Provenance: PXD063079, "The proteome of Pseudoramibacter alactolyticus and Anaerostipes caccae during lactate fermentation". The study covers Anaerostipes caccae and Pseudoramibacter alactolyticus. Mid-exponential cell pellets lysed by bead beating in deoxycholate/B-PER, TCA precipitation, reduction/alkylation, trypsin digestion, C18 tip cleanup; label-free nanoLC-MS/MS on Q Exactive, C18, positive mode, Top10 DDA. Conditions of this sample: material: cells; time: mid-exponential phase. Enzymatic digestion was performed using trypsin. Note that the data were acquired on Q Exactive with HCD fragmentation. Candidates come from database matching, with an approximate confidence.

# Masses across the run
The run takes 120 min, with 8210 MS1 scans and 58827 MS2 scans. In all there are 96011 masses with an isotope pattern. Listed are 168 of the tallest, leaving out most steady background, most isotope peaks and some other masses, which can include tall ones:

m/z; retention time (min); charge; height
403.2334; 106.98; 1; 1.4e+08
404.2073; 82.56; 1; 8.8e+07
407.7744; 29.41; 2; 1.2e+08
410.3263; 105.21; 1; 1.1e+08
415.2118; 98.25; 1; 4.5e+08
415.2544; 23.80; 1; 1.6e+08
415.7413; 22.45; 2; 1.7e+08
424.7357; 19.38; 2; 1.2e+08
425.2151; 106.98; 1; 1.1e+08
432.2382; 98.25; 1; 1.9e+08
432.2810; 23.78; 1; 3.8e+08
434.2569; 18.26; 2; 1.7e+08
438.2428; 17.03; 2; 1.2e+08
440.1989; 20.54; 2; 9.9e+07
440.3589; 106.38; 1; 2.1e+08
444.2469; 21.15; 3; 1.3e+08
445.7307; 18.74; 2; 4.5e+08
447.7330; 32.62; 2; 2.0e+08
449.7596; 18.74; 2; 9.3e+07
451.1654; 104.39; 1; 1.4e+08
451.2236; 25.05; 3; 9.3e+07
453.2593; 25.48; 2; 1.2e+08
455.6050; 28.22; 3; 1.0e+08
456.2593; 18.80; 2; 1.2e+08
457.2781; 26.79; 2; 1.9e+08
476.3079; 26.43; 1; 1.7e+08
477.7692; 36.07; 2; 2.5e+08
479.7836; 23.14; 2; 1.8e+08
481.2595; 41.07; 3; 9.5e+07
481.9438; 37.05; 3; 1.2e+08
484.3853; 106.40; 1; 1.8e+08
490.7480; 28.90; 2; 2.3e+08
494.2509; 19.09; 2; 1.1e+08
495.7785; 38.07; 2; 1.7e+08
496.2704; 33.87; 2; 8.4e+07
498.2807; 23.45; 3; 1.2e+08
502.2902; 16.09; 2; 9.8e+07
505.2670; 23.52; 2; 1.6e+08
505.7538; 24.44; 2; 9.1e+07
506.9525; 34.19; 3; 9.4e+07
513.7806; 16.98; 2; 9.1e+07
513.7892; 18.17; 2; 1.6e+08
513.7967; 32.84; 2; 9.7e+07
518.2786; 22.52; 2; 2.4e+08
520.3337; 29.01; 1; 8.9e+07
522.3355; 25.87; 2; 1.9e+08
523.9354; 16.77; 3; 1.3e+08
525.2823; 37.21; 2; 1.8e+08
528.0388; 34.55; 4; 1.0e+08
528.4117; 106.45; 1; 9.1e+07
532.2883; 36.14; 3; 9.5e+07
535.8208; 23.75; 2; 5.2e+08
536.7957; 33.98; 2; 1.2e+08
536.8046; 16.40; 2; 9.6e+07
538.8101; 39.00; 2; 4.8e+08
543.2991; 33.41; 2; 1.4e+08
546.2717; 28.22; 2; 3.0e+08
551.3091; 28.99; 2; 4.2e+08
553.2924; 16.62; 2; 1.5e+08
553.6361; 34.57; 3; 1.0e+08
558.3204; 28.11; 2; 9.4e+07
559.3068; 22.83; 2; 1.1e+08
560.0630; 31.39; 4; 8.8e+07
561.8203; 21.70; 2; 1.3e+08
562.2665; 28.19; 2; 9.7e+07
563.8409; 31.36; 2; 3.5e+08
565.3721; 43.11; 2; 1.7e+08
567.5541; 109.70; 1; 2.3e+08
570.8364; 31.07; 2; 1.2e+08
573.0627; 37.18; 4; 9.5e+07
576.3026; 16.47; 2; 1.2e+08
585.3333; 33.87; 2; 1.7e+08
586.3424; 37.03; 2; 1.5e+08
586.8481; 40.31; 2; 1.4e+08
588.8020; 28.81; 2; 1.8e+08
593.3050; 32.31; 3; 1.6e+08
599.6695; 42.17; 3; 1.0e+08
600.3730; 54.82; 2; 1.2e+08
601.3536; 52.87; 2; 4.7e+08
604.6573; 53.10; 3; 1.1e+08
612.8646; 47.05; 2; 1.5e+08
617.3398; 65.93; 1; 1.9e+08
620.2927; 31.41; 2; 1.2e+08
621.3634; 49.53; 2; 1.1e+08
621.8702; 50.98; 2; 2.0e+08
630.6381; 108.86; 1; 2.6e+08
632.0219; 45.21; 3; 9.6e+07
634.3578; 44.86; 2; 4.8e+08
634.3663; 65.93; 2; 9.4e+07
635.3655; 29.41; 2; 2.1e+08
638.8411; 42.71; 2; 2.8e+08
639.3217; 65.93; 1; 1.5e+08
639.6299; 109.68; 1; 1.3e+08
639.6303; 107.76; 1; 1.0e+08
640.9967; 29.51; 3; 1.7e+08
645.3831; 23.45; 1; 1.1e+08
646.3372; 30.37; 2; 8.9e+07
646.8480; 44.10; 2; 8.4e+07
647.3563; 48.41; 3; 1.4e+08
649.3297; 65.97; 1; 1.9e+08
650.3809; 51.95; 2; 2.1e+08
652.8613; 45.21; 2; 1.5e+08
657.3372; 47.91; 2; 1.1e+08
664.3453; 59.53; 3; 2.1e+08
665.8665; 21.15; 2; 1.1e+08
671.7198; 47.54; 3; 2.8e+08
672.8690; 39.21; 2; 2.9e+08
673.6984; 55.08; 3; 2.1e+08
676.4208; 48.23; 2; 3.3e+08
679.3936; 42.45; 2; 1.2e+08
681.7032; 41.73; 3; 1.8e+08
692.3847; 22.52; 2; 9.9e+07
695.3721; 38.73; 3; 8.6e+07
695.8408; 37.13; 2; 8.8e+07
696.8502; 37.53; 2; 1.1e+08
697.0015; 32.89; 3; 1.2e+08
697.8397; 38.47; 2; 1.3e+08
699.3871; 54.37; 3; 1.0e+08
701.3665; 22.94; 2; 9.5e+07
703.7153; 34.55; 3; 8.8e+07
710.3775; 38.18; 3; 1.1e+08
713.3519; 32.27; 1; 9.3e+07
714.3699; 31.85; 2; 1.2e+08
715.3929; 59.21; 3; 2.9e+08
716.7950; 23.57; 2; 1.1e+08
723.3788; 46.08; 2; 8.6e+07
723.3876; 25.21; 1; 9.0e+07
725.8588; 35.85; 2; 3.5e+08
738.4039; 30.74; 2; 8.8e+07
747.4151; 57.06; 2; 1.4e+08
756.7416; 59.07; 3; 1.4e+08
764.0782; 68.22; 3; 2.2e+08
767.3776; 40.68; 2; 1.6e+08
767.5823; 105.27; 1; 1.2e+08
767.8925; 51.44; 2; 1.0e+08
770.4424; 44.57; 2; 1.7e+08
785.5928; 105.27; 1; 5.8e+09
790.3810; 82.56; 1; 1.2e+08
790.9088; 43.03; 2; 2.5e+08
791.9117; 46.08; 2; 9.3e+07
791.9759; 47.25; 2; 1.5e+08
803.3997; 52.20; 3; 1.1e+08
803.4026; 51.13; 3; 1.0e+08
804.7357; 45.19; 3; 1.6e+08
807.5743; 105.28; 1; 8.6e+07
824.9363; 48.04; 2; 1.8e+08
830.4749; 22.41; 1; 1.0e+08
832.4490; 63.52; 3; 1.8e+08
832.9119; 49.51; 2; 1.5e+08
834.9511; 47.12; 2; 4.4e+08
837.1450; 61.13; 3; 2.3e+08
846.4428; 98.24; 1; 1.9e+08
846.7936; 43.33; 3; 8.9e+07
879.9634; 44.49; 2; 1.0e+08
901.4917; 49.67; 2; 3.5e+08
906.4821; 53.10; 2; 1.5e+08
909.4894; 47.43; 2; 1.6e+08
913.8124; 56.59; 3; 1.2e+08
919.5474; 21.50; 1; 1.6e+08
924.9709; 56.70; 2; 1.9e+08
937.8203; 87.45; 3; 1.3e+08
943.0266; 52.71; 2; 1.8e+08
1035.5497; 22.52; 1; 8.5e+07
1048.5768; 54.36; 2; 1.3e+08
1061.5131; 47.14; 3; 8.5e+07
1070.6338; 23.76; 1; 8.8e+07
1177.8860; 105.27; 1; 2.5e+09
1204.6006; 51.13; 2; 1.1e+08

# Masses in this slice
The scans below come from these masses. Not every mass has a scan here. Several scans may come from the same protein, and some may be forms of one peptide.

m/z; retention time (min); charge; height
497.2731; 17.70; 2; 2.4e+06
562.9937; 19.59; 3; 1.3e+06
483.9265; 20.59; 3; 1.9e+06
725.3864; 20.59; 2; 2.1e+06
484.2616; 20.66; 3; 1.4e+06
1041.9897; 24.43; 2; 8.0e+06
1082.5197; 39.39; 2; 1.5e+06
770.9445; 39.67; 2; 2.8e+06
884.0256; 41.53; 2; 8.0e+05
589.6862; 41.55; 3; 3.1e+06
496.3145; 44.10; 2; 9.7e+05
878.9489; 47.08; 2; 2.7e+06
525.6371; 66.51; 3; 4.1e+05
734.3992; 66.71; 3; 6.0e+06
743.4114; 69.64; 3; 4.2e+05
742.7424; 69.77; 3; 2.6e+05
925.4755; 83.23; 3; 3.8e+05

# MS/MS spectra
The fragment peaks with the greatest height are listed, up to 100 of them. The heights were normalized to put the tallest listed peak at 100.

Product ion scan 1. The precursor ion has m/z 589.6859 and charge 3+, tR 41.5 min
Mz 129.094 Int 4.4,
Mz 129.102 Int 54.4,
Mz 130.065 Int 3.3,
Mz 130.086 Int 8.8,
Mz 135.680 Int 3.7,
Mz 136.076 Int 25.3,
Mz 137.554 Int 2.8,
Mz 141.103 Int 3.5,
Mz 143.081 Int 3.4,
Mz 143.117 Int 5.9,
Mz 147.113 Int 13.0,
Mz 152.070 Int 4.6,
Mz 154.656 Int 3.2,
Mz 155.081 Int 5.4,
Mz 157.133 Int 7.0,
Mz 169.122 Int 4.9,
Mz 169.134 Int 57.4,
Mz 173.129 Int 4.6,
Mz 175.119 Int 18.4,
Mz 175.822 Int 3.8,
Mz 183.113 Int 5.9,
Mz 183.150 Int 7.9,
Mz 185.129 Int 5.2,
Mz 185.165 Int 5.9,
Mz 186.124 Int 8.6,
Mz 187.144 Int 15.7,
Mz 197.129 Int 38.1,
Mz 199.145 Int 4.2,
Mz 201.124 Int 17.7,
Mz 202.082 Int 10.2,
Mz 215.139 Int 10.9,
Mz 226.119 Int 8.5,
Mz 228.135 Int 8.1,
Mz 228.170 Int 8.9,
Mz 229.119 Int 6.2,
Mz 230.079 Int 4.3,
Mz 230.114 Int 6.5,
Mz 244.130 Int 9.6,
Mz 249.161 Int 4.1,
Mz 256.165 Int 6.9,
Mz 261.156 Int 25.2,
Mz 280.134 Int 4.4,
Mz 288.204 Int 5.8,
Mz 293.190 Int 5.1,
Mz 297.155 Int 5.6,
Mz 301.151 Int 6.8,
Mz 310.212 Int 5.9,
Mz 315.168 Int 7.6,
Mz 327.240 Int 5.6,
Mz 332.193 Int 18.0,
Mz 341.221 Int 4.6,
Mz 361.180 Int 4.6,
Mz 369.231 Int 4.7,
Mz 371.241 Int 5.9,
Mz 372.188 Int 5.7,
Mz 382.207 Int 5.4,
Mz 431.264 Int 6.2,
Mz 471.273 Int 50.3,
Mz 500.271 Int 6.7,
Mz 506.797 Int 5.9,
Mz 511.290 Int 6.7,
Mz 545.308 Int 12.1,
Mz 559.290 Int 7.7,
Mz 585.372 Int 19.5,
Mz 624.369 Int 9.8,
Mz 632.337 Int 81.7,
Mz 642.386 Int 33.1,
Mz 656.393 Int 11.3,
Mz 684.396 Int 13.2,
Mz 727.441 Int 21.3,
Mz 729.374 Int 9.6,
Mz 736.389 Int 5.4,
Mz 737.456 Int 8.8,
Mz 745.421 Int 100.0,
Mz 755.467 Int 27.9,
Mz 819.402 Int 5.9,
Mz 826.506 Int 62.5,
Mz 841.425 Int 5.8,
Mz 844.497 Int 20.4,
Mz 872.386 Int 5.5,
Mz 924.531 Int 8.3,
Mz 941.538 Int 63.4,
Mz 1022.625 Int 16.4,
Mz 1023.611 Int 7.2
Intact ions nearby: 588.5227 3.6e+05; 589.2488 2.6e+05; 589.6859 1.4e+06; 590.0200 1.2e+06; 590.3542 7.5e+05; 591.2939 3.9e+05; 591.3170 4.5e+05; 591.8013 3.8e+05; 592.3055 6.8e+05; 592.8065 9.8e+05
Ions assigned: 147.113 y1 +K, 261.156 y2 +N, 332.193 y3 +A, 431.264 y4 +V, 545.308 y5 +N, 632.337 y6 +S, 745.421 y7 +I, 844.497 y8 +V, 941.538 y9 +P, 471.273 y9^2+, 506.797 y10^2+ +A, 228.170 b2 +VK, 327.240 b3 +V, 642.386 b6 +VDT, 755.467 b7 +L, 826.506 b8 +A, 1022.625 b10 +PV, 129.102 y1-H2O, 130.086 y1-NH3, 244.130 y2-NH3, 315.168 y3-NH3, 924.531 y9-NH3, 310.212 b3-NH3, 624.369 b6-H2O, 737.456 b7-H2O, 369.231 b7-H2O^2+, 157.133 LA-CO internal, 169.134 PV-CO internal, 173.129 IS-CO internal, 183.113 IS-H2O internal, 185.129 LA internal, 187.144 TL-CO internal, 197.129 PV internal, 199.145 VV internal, 201.124 IS internal, 202.082 SN internal, 215.139 TL internal, 301.151 SNV internal, 372.188 SNVA internal, 511.290 PVISN internal
Best candidate: VKVVDTLAPVISNVANK
How sure: 99%
Not ruled out: none
From: ErfK/YbiS/YcfS/YnhG (ANACAC_01159, B0MC68, Anaerostipes caccae)

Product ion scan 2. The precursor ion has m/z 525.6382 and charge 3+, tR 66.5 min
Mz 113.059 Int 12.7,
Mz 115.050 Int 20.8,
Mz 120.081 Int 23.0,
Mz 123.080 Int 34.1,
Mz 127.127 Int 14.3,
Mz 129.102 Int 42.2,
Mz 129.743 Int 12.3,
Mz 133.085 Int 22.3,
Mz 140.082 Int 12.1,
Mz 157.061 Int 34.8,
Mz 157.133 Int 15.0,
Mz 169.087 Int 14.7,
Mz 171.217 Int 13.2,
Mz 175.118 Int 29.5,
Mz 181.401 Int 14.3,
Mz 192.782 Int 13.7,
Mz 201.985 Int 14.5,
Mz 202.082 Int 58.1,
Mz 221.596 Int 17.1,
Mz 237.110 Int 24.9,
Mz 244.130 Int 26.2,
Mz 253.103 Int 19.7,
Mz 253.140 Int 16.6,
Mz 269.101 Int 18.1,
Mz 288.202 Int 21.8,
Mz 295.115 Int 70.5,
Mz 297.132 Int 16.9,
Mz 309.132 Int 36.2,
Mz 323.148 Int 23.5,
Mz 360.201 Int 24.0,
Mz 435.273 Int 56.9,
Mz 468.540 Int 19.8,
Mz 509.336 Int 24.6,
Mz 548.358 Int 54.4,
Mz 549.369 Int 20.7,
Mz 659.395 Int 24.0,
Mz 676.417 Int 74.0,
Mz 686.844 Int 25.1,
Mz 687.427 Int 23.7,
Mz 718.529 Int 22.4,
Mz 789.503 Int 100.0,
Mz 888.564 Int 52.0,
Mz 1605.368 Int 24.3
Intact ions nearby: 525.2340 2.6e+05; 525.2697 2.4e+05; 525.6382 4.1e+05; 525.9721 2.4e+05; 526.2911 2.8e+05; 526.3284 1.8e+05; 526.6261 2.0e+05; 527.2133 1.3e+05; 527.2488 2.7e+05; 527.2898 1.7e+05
Ions assigned: 175.118 y1 +R, 288.202 y2 +I, 435.273 y3 +F, 548.358 y4 +I, 676.417 y5 +Q, 789.503 y6 +L, 888.564 y7 +V, 202.082 b2 +SN, 659.395 y5-NH3, 120.081 immonium F
Best candidate: SNELDKVLQIFIR
How sure: 99%
Not ruled out: none
From: GmrSD restriction endonucleases N-terminal domain-containing protein (ANACAC_00715, B0MAY9, Anaerostipes caccae)

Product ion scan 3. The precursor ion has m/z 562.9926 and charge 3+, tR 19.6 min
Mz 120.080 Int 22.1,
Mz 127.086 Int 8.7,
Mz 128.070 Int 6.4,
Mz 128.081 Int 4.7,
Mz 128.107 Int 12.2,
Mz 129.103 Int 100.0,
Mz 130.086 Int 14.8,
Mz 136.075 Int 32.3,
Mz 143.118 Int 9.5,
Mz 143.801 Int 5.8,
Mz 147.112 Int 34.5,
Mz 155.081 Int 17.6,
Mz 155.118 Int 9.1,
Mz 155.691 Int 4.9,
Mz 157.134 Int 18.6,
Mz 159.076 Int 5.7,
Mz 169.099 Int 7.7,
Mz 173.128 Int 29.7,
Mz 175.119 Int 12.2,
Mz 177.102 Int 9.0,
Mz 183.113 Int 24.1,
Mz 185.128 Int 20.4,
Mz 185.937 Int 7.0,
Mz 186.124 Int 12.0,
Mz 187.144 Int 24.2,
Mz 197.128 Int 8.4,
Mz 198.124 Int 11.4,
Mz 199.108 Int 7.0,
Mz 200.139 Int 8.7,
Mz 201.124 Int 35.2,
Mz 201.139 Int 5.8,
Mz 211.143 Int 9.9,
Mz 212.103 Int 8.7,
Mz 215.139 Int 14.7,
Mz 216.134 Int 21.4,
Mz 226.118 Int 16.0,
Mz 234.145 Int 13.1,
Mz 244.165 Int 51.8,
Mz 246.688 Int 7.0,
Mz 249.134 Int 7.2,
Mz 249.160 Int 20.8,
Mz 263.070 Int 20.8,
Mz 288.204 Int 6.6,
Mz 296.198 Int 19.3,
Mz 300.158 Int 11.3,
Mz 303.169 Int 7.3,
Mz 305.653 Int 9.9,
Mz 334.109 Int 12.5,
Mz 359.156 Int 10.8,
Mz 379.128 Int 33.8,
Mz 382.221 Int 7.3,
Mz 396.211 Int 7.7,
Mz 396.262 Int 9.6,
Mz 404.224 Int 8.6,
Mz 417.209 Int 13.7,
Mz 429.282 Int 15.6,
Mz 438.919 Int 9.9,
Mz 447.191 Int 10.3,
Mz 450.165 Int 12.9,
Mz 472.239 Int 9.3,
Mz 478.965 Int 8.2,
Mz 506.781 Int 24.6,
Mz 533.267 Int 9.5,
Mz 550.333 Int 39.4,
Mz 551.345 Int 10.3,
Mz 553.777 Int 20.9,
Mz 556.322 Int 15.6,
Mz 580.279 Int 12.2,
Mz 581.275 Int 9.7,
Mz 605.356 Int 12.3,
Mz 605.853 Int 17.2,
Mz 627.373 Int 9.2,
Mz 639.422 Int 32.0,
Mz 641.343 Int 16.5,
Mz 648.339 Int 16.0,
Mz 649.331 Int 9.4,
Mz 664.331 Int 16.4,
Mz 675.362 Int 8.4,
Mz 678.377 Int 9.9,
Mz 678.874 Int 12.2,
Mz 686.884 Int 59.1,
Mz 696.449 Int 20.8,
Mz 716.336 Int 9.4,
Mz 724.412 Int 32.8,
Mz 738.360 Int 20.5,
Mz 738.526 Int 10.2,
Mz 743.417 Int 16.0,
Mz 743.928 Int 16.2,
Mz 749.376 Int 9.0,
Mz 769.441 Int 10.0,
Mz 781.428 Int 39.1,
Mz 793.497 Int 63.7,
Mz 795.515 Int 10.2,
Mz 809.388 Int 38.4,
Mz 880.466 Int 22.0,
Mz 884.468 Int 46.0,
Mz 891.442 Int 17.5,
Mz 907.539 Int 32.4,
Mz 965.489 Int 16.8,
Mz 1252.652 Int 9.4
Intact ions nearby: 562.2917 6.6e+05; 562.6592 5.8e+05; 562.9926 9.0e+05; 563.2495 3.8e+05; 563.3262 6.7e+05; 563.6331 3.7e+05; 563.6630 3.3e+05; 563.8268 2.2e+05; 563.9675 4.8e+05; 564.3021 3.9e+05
Ions assigned: 147.112 y1 +K, 244.165 y2 +P, 429.282 y4 +GK, 639.422 y6 +PL, 696.449 y7 +G, 793.497 y8 +P, 907.539 y9 +N, 605.356 y12^2+ +SSK, 686.884 y13^2+ +Y, 743.417 y14^2+ +I, 201.124 b2 +VT, 129.103 y1-H2O, 130.086 y1-NH3, 678.377 y13-NH3^2+, 183.113 b2-H2O, 296.198 b3-H2O, 649.331 b13-NH3^2+, 173.128 a2, 303.169 SSK internal, 396.262 PLGK internal, 417.209 SSKN internal, 550.333 PGPLGK internal, 136.075 immonium Y, 605.853 y12^2+ M+1, 678.874 y13-NH3^2+ M+1
Best candidate: VTIYSSKNPGPLGKPK with an M+1 precursor
How sure: 99%
Not ruled out: none
From: ErfK/YbiS/YcfS/YnhG (ANACAC_01159, B0MC68, Anaerostipes caccae)

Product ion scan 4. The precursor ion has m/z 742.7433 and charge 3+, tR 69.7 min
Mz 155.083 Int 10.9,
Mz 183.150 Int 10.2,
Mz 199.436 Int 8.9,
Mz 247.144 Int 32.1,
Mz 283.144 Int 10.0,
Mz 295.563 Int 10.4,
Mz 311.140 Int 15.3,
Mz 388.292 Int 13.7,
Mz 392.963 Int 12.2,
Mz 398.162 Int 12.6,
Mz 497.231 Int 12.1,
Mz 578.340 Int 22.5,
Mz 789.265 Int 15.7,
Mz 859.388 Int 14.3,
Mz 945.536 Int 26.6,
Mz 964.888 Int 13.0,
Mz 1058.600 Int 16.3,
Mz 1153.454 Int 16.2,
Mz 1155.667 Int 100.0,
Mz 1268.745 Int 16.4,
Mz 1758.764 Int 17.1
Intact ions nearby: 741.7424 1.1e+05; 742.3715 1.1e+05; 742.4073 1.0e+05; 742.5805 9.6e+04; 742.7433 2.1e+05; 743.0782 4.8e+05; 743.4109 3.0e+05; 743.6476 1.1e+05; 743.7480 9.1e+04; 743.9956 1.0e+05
Ions assigned: 388.292 y3 +LKK, 945.536 y8, 1058.600 y9 +I, 1155.667 y10 +P, 578.340 y10^2+, 1268.745 y11 +I, 859.388 b7, 247.144 FV internal, 283.144 YF-CO internal, 311.140 YF internal
Best candidate: SSQYFVFVIPIAEELDLKK
How sure: 90%
Not ruled out: none
From: Cys-tRNA(Pro)/Cys-tRNA(Cys) deacylase (ANACAC_00958, B0MC14, Anaerostipes caccae)

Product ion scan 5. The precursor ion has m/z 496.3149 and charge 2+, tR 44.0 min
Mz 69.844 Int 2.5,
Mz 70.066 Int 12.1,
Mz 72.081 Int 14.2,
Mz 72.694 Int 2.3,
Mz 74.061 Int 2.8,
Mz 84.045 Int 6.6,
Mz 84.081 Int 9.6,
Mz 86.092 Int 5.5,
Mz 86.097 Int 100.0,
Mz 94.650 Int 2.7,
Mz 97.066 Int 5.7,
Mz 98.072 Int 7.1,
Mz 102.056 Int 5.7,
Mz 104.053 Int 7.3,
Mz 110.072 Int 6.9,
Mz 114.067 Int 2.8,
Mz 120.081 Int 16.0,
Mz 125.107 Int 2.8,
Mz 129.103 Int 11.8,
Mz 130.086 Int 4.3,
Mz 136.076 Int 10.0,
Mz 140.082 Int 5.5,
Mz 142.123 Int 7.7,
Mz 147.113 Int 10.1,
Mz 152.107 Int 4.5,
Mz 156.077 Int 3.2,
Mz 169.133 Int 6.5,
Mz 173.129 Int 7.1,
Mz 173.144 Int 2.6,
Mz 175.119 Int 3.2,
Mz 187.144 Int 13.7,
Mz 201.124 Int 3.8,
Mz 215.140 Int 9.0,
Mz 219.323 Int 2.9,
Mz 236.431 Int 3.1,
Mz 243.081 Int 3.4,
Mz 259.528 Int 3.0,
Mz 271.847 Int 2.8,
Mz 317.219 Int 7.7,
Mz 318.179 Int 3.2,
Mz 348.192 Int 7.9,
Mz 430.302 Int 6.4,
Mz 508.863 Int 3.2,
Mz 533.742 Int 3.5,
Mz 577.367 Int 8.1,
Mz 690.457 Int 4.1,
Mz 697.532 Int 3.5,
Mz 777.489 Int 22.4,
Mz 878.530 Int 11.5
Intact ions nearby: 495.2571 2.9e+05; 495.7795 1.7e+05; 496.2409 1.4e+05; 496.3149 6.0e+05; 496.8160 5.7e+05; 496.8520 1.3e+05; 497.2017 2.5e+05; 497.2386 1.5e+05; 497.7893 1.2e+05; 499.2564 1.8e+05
Ions assigned: 147.113 y1 +K, 317.219 y3 +GL, 430.302 y4 +I, 577.367 y5 +F, 690.457 y6 +I, 777.489 y7 +S, 878.530 y8 +T, 215.140 b2 +LT, 129.103 y1-H2O, 130.086 y1-NH3, 187.144 a2, 173.129 SI-CO internal, 201.124 SI internal, 348.192 SIF internal, 74.061 immonium T, 84.081 immonium K-NH3, 86.097 immonium L/I, 120.081 immonium F
Best candidate: LTSIFIGLK
How sure: 99%
Not ruled out: none
From: GmrSD restriction endonucleases N-terminal domain-containing protein (ANACAC_00715, B0MAY9, Anaerostipes caccae)

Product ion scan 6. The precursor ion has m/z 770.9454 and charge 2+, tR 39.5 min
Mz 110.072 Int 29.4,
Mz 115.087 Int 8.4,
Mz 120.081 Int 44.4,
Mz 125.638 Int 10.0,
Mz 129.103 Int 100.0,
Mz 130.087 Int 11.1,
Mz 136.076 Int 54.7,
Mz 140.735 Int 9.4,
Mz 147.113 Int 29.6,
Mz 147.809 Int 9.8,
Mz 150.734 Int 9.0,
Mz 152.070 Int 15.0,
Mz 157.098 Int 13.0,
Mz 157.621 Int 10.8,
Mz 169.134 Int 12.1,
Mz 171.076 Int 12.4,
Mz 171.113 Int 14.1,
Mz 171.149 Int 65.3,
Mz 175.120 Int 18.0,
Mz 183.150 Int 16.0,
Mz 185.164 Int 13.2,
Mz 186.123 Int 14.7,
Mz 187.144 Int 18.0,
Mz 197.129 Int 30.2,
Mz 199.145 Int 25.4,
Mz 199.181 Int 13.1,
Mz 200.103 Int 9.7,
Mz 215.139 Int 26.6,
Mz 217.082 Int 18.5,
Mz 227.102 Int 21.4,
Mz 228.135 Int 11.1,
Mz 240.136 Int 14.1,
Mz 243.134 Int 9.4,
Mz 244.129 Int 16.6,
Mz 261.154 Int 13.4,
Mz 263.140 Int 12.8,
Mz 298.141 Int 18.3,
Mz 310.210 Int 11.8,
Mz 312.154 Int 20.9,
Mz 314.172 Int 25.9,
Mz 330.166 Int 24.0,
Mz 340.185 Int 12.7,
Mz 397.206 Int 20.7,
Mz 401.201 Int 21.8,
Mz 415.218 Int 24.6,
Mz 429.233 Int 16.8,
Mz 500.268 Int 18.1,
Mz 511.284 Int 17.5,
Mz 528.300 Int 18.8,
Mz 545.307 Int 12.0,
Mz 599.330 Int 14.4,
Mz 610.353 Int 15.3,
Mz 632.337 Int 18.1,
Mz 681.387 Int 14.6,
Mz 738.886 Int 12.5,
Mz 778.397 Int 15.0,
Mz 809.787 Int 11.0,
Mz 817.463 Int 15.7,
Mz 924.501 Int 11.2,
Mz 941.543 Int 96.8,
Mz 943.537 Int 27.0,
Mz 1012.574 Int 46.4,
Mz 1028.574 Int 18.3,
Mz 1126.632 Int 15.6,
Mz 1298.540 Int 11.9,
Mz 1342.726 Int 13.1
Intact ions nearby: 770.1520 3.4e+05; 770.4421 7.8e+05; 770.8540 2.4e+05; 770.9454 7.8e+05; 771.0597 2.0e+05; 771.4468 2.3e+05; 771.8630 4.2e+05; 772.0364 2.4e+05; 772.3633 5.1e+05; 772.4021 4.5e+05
Ions assigned: 147.113 y1 +K, 261.154 y2 +N, 545.307 y5 +NVA, 632.337 y6 +S, 941.543 y9 +PVI, 1012.574 y10 +A, 199.145 b2 +VV, 314.172 b3 +D, 415.218 b4 +T, 528.300 b5 +L, 599.330 b6 +A, 129.103 y1-H2O, 130.087 y1-NH3, 244.129 y2-NH3, 924.501 y9-NH3, 397.206 b4-H2O, 171.149 a2, 310.210 PVI internal, 312.154 DTL-H2O internal, 330.166 DTL internal, 401.201 DTLA internal, 429.233 VDTL internal, 511.284 PVISN internal, 610.353 PVISNV internal
Best candidate: VVDTLAPVISNVANK with an M+1 precursor
How sure: 99%
Not ruled out: none
From: ErfK/YbiS/YcfS/YnhG (ANACAC_01159, B0MC68, Anaerostipes caccae)

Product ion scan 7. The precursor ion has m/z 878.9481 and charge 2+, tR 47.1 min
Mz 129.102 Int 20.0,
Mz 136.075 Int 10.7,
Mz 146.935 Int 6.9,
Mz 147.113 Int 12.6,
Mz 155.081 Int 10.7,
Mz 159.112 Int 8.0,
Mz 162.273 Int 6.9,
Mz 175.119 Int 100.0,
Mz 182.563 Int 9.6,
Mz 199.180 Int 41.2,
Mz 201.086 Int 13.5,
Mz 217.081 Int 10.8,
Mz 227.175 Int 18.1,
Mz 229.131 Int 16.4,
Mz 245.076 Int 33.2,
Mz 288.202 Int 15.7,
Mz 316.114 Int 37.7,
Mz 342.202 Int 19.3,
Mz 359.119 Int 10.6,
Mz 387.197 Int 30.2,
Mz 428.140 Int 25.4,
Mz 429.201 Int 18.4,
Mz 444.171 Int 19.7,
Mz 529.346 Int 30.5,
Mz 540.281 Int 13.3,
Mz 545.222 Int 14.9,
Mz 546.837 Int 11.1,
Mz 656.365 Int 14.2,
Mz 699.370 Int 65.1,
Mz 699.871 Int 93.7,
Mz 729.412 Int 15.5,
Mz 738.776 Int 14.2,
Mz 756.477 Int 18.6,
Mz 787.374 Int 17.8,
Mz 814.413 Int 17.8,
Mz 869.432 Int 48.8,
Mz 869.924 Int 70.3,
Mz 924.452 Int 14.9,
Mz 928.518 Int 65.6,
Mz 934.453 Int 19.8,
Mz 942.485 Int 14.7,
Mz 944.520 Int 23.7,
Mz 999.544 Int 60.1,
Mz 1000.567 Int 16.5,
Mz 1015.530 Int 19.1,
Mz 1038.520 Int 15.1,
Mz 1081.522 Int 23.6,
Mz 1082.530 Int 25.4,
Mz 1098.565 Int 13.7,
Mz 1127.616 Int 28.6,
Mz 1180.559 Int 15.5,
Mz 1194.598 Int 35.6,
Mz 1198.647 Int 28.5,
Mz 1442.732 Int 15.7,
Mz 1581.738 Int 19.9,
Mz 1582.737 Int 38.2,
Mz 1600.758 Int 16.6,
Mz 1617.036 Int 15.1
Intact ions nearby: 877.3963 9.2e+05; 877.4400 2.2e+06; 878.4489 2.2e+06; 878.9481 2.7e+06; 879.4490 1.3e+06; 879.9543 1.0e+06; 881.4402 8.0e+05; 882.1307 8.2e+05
Ions assigned: no assignments
Best candidate: no peptide assigned

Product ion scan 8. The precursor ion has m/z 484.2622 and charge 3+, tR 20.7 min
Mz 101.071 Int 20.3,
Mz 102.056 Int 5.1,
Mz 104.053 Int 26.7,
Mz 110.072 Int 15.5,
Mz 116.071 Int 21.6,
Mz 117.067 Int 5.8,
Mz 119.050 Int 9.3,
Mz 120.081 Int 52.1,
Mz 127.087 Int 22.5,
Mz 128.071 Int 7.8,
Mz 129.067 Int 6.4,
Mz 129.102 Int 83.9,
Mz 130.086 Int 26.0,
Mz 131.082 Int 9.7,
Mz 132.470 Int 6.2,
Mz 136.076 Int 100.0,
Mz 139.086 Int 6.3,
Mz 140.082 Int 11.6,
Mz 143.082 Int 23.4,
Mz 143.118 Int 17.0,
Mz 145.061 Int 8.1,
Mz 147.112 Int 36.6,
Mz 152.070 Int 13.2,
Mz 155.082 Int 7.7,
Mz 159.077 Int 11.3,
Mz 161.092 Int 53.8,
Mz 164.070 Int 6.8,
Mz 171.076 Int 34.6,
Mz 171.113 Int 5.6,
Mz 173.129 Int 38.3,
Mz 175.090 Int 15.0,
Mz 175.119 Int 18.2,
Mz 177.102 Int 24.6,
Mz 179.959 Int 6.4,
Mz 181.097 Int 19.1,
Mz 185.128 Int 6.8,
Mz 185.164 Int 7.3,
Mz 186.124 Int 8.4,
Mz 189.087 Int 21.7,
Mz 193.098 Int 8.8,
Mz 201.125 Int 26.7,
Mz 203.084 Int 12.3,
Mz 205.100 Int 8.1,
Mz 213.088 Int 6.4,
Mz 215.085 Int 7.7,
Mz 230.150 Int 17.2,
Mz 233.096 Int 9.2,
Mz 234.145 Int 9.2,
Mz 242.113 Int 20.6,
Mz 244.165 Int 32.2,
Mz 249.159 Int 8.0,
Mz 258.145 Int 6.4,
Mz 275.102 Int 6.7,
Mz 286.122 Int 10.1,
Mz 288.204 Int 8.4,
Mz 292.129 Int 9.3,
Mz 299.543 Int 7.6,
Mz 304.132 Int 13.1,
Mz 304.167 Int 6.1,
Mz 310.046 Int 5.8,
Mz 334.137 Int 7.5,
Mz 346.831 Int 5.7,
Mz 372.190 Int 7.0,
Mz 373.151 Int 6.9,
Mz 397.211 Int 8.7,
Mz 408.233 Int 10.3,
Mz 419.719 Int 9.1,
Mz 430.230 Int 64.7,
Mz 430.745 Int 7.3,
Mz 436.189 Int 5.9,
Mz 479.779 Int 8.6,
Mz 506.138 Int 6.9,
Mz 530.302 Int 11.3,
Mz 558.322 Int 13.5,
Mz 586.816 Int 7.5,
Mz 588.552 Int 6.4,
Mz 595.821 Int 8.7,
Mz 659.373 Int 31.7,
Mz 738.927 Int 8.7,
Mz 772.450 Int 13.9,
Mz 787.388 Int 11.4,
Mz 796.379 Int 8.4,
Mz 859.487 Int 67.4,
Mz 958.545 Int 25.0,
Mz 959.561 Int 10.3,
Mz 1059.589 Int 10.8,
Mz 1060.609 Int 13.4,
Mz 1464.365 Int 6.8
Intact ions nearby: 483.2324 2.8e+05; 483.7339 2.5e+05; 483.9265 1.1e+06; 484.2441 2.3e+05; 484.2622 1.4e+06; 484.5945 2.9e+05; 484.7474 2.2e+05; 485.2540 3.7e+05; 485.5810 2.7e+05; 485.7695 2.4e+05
Ions assigned: 147.112 y1 +K, 430.230 y4 +PGE, 558.322 y5 +K, 659.373 y6 +T, 772.450 y7 +I, 859.487 y8 +S, 958.545 y9 +V, 479.779 y9^2+, 1059.589 y10 +T, 530.302 y10^2+, 595.821 y11^2+ +M, 189.087 b2 +TS, 129.102 y1-H2O, 130.086 y1-NH3, 258.145 y2-H2O, 586.816 y11-H2O^2+, 171.076 b2-H2O, 242.113 b3-H2O, 373.151 b4-H2O, 161.092 a2, 286.122 AMT-H2O internal, 304.132 AMT internal, 102.056 immonium E, 104.053 immonium M
Best candidate: TSAMTVSITKPGEK with an M+1 precursor
How sure: 99%
Not ruled out: none
From: ErfK/YbiS/YcfS/YnhG (ANACAC_01159, B0MC68, Anaerostipes caccae)

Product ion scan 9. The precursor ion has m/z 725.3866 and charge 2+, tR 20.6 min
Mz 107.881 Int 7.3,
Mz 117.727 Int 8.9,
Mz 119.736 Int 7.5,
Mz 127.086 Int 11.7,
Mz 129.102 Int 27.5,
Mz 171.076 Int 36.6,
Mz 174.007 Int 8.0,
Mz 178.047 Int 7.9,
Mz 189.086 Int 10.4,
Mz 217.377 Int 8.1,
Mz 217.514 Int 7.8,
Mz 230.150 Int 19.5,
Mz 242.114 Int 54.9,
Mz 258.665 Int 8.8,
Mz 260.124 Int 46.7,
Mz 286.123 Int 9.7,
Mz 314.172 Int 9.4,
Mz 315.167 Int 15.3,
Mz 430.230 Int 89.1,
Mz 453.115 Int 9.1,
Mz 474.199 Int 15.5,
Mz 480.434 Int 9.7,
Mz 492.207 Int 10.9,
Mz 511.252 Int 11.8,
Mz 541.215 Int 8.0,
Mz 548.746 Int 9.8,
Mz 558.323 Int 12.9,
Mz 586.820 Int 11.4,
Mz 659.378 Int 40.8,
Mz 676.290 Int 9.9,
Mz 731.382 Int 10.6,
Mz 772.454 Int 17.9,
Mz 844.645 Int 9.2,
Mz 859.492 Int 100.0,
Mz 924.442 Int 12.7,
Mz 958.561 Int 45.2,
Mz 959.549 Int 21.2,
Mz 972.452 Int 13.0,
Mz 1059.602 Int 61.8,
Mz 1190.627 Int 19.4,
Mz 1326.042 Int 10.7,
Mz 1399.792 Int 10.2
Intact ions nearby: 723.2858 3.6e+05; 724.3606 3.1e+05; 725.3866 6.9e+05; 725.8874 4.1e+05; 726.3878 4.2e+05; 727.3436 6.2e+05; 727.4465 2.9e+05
Ions assigned: 430.230 y4, 558.323 y5 +K, 659.378 y6 +T, 772.454 y7 +I, 859.492 y8 +S, 958.561 y9 +V, 1059.602 y10 +T, 1190.627 y11 +M, 189.086 b2 +TS, 260.124 b3 +A, 492.207 b5 +MT, 129.102 y1-H2O, 315.167 y3-H2O, 586.820 y11-H2O^2+, 171.076 b2-H2O, 242.114 b3-H2O, 474.199 b5-H2O, 230.150 TK internal
Best candidate: TSAMTVSITKPGEK
How sure: 99%
Not ruled out: none
From: ErfK/YbiS/YcfS/YnhG (ANACAC_01159, B0MC68, Anaerostipes caccae)

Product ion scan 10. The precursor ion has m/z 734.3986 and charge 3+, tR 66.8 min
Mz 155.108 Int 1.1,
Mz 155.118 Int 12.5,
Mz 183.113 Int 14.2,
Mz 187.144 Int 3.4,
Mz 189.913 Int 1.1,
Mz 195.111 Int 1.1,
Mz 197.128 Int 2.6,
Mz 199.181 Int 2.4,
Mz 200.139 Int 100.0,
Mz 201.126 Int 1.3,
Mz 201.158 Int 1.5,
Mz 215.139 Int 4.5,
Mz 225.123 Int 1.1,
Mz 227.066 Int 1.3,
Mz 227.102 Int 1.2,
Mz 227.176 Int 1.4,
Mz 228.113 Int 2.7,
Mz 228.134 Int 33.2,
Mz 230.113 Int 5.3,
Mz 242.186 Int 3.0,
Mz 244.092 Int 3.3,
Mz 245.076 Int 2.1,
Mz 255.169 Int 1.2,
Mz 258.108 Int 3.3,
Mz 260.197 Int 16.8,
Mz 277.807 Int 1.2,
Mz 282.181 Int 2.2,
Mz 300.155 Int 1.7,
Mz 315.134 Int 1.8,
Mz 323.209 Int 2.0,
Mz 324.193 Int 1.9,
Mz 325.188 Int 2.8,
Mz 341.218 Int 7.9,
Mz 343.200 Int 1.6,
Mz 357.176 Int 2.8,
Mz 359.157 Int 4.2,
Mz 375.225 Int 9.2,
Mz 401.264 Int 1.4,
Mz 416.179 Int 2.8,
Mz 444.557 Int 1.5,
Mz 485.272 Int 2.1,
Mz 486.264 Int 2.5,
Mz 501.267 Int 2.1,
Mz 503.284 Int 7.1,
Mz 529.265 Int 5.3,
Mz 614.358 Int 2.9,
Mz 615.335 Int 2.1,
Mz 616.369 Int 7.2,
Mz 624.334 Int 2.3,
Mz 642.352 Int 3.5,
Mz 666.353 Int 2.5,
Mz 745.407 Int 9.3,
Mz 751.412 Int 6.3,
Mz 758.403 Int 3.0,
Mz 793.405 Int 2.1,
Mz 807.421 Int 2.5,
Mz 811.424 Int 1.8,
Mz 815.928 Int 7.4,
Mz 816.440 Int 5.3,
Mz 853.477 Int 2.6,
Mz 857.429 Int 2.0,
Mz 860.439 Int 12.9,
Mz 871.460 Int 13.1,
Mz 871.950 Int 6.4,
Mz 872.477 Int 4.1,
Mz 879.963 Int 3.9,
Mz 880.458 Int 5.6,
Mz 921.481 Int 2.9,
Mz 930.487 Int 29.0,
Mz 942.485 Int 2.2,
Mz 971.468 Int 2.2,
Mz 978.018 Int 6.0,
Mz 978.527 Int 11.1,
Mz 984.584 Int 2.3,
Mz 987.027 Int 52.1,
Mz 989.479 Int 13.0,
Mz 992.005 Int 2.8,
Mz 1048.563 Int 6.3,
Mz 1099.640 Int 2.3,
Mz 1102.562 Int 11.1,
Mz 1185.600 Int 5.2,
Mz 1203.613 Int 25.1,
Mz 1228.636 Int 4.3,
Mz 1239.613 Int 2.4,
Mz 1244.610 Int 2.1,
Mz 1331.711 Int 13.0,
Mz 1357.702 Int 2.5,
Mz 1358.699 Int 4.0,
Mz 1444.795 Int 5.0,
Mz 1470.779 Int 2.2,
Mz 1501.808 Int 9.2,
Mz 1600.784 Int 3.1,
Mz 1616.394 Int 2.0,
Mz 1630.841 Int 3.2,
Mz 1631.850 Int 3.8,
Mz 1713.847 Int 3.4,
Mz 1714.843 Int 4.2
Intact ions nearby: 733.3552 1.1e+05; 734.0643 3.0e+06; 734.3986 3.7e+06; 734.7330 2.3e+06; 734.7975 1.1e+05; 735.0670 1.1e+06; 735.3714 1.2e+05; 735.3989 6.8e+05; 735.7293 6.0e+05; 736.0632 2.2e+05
Ions assigned: 260.197 y2 +LK, 375.225 y3 +D, 503.284 y4 +Q, 616.369 y5 +L, 745.407 y6 +E, 860.439 y7 +D, 989.479 y8 +E, 1102.562 y9 +L, 1203.613 y10 +T, 1331.711 y11 +K, 666.353 y11^2+, 1444.795 y12 +L, 1501.808 y13 +G, 751.412 y13^2+, 1630.841 y14 +E, 815.928 y14^2+, 879.963 y15^2+ +Q, 930.487 y16^2+ +T, 987.027 y17^2+ +L, 228.134 b2 +NI, 341.218 b3 +L, 242.186 y2-H2O, 485.272 y4-H2O, 971.468 y8-H2O, 1185.600 y10-H2O, 807.421 y14-NH3^2+, 921.481 y16-H2O^2+, 978.018 y17-H2O^2+, 978.527 y17-NH3^2+, 323.209 b3-H2O, 324.193 b3-NH3, 200.139 a2, 187.144 LT-CO internal, 197.128 LT-H2O internal, 199.181 IL-CO internal, 215.139 LT internal, 227.066 ED-H2O internal, 227.176 IL internal, 230.113 TQ internal, 244.092 QD internal, 245.076 ED internal, 258.108 QE internal, 300.155 EGL internal, 325.188 LTQ-H2O internal, 343.200 LTQ internal, 357.176 LQD internal, 359.157 TQE internal, 416.179 TQEG internal, 880.458 y15^2+ M+1, 1631.850 y14 M+1
Best candidate: NILTQEGLKTLEDELQDLK with an M+1 precursor
How sure: 90%
Not ruled out: none
From: Transcription elongation factor GreA (greA, B0M9C3, Anaerostipes caccae)

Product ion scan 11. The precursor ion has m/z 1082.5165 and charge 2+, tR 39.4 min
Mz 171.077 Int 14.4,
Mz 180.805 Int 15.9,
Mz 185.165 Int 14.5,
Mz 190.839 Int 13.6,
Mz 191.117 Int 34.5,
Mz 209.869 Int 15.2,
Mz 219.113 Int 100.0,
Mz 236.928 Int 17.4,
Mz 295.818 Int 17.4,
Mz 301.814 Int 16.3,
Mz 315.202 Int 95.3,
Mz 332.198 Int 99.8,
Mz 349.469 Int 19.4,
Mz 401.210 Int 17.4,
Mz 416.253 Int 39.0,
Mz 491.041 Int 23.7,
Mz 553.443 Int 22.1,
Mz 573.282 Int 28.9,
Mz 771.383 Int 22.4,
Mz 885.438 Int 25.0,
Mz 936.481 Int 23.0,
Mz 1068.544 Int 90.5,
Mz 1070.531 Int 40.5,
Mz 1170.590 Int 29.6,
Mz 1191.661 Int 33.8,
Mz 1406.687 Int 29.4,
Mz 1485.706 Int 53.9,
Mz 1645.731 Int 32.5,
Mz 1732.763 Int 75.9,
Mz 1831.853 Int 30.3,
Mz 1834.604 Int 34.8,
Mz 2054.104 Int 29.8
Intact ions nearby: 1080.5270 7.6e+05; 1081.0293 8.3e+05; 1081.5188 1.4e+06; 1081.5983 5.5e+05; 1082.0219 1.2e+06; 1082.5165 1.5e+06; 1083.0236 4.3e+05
Ions assigned: 315.202 y3 +PAK, 416.253 y4 +T, 1068.544 y10, 1485.706 y15, 1645.731 y16 +C(cam), 1732.763 y17 +S, 1831.853 y18 +V, 219.113 b2 +AF, 332.198 b3 +L, 191.117 a2
Best candidate: AFLVSC(cam)GGSN(deam)TPSGTFYTPAK with an M+1 precursor
How sure: 90%
Not ruled out: none
From: ErfK/YbiS/YcfS/YnhG (ANACAC_01159, B0MC68, Anaerostipes caccae)

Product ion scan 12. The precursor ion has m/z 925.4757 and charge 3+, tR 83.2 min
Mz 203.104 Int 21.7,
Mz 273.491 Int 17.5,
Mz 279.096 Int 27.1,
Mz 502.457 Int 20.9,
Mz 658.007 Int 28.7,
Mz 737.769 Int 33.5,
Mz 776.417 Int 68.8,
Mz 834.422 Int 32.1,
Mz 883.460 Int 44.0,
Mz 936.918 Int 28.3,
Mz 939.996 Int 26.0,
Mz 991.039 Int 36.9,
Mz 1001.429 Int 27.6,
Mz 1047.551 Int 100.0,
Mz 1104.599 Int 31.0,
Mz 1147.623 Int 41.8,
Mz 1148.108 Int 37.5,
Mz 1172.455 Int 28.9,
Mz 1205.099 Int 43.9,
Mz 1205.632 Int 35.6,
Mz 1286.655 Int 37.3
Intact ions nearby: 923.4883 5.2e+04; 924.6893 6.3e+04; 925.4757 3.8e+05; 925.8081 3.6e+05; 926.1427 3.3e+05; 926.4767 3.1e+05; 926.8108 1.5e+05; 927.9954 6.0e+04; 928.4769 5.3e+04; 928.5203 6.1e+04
Ions assigned: 776.417 y13^2+, 883.460 y15^2+ +VD, 939.996 y16^2+ +I, 1047.551 y18^2+ +NT, 1147.623 y20^2+ +SI, 1286.655 y22^2+ +YD, 203.104 b2 +TT, 279.096 YD internal
Best candidate: TTYDSINTIVDEIFASYLSRPNVR
How sure: 90%
Not ruled out: none
From: Peptidoglycan binding domain protein (ANACAC_00050, B0M923, Anaerostipes caccae)

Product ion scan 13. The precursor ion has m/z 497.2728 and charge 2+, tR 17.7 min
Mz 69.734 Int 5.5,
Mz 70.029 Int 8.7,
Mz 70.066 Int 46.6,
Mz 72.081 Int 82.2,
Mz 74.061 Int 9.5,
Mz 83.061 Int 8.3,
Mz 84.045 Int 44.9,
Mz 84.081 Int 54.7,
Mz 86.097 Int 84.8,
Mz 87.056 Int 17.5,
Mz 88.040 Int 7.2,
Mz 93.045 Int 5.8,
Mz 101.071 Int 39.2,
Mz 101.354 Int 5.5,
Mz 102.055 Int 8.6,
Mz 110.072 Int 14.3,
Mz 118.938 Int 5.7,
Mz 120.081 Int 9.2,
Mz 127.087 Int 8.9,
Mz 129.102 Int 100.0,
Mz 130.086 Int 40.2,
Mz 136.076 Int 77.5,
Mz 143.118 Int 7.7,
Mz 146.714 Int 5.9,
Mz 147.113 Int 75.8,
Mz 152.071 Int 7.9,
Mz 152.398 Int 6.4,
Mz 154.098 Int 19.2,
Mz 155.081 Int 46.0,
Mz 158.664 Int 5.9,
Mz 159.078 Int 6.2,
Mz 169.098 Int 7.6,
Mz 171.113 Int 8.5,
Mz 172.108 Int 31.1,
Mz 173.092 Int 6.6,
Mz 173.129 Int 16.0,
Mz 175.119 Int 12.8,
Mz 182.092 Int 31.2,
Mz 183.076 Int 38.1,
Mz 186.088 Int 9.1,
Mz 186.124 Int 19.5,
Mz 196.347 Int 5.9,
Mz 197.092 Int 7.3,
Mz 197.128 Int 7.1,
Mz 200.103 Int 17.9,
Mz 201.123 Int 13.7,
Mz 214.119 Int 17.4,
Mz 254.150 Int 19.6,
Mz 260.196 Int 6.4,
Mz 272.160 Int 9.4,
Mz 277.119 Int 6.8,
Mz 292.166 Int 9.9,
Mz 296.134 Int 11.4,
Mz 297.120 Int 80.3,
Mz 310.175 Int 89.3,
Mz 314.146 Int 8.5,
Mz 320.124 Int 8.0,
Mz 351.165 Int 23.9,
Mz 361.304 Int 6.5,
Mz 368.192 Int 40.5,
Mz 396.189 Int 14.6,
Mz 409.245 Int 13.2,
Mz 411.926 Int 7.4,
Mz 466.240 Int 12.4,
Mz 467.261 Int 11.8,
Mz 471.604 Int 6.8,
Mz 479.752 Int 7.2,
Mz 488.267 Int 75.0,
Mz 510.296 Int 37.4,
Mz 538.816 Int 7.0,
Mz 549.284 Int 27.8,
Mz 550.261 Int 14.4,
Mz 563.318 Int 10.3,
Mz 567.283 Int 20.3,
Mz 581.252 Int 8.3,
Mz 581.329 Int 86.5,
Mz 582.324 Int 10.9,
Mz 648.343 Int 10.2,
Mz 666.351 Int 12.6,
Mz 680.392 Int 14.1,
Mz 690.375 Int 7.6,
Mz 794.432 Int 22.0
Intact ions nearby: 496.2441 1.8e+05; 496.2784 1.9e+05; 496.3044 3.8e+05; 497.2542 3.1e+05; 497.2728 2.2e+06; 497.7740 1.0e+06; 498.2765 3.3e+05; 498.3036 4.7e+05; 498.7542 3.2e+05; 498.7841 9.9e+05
Ions assigned: 147.113 y1 +K, 310.175 y2 +Y, 409.245 y3 +V, 510.296 y4 +T, 581.329 y5 +A, 680.392 y6 +V, 200.103 b2 +QA, 314.146 b3 +N, 129.102 y1-H2O, 130.086 y1-NH3, 292.166 y2-H2O, 563.318 y5-H2O, 182.092 b2-H2O, 183.076 b2-NH3, 296.134 b3-H2O, 297.120 b3-NH3, 396.189 b4-NH3, 466.240 b5-H2O, 567.283 b6-H2O, 666.351 b7-H2O, 101.071 a1, 172.108 a2, 488.267 precursor-H2O^2+, 143.118 VA-CO internal, 155.081 AT-H2O internal, 171.113 VA internal, 173.092 AT internal, 173.129 TV-CO internal, 186.088 AN internal, 186.124 NV-CO internal, 201.123 TV internal, 214.119 NV internal, 254.150 VAT-H2O internal, 272.160 VAT internal, 72.081 immonium V, 74.061 immonium T, 84.045 immonium Q-NH3, 84.081 immonium K-NH3, 87.056 immonium N, 136.076 immonium Y
Best candidate: QANVATVYK
How sure: 99%
Not ruled out: none
From: ErfK/YbiS/YcfS/YnhG (ANACAC_01159, B0MC68, Anaerostipes caccae)

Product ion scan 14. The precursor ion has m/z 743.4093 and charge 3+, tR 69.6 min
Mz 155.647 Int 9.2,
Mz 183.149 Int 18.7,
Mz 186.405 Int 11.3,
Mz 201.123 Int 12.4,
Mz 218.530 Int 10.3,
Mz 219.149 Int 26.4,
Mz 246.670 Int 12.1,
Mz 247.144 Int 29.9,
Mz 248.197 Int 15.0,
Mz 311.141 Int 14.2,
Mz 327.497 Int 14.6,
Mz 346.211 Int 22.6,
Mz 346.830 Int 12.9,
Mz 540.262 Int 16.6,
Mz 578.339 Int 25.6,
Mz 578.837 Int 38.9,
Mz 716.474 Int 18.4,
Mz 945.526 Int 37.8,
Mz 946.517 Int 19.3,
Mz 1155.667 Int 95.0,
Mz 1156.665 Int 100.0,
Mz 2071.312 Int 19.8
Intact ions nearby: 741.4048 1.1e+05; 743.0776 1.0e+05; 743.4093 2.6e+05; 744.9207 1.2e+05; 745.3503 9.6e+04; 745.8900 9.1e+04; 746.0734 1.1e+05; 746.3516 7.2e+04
Ions assigned: 945.526 y8, 1155.667 y10 +PI, 578.339 y10^2+, 346.211 VFV internal, 540.262 PIAEE internal, 578.837 y10^2+ M+1, 1156.665 y10 M+1
Best candidate: SSQYFVFVIPIAEELDLKK with an M+2 precursor
How sure: 60%
Not ruled out: anything else 40%
From: Cys-tRNA(Pro)/Cys-tRNA(Cys) deacylase (ANACAC_00958, B0MC14, Anaerostipes caccae), if the peptide is right

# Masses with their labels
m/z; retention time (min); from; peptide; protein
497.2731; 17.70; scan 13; QANVATVYK; ErfK/YbiS/YcfS/YnhG (B0MC68)
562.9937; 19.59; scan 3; VTIYSSKNPGPLGKPK with an M+1 precursor; ErfK/YbiS/YcfS/YnhG (B0MC68)
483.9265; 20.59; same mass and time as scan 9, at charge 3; TSAMTVSITKPGEK; ErfK/YbiS/YcfS/YnhG (B0MC68)
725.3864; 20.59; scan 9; TSAMTVSITKPGEK; ErfK/YbiS/YcfS/YnhG (B0MC68)
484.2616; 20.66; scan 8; TSAMTVSITKPGEK with an M+1 precursor; ErfK/YbiS/YcfS/YnhG (B0MC68)
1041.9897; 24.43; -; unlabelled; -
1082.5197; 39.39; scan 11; AFLVSC(cam)GGSN(deam)TPSGTFYTPAK with an M+1 precursor; ErfK/YbiS/YcfS/YnhG (B0MC68)
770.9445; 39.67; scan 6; VVDTLAPVISNVANK with an M+1 precursor; ErfK/YbiS/YcfS/YnhG (B0MC68)
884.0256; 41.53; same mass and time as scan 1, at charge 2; VKVVDTLAPVISNVANK; ErfK/YbiS/YcfS/YnhG (B0MC68)
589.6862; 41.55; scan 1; VKVVDTLAPVISNVANK; ErfK/YbiS/YcfS/YnhG (B0MC68)
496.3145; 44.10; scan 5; LTSIFIGLK; GmrSD restriction endonucleases N-terminal domain-containing protein (B0MAY9)
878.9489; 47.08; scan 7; unlabelled; -
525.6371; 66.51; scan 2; SNELDKVLQIFIR; GmrSD restriction endonucleases N-terminal domain-containing protein (B0MAY9)
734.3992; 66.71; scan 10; NILTQEGLKTLEDELQDLK with an M+1 precursor; greA
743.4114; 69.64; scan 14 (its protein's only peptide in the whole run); SSQYFVFVIPIAEELDLKK with an M+2 precursor (uncertain); Cys-tRNA(Pro)/Cys-tRNA(Cys) deacylase (B0MC14), if the peptide is right (rests on one peptide)
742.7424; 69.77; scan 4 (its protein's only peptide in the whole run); SSQYFVFVIPIAEELDLKK; Cys-tRNA(Pro)/Cys-tRNA(Cys) deacylase (B0MC14) (rests on one peptide)
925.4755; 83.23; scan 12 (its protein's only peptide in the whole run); TTYDSINTIVDEIFASYLSRPNVR; Peptidoglycan binding domain protein (B0M923) (rests on one peptide)

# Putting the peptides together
- Scans 1, 3, 6, 8, 9, 11 and 13: 6 peptides of ErfK/YbiS/YcfS/YnhG (ANACAC_01159, B0MC68, Anaerostipes caccae). These scans cover residues 48-56, 67-87, 161-176, 290-306 and 330-343 of its 499 residues.
- Scans 2 and 5: 2 peptides of GmrSD restriction endonucleases N-terminal domain-containing protein (ANACAC_00715, B0MAY9, Anaerostipes caccae). These scans cover residues 104-112 and 229-241 of its 581 residues.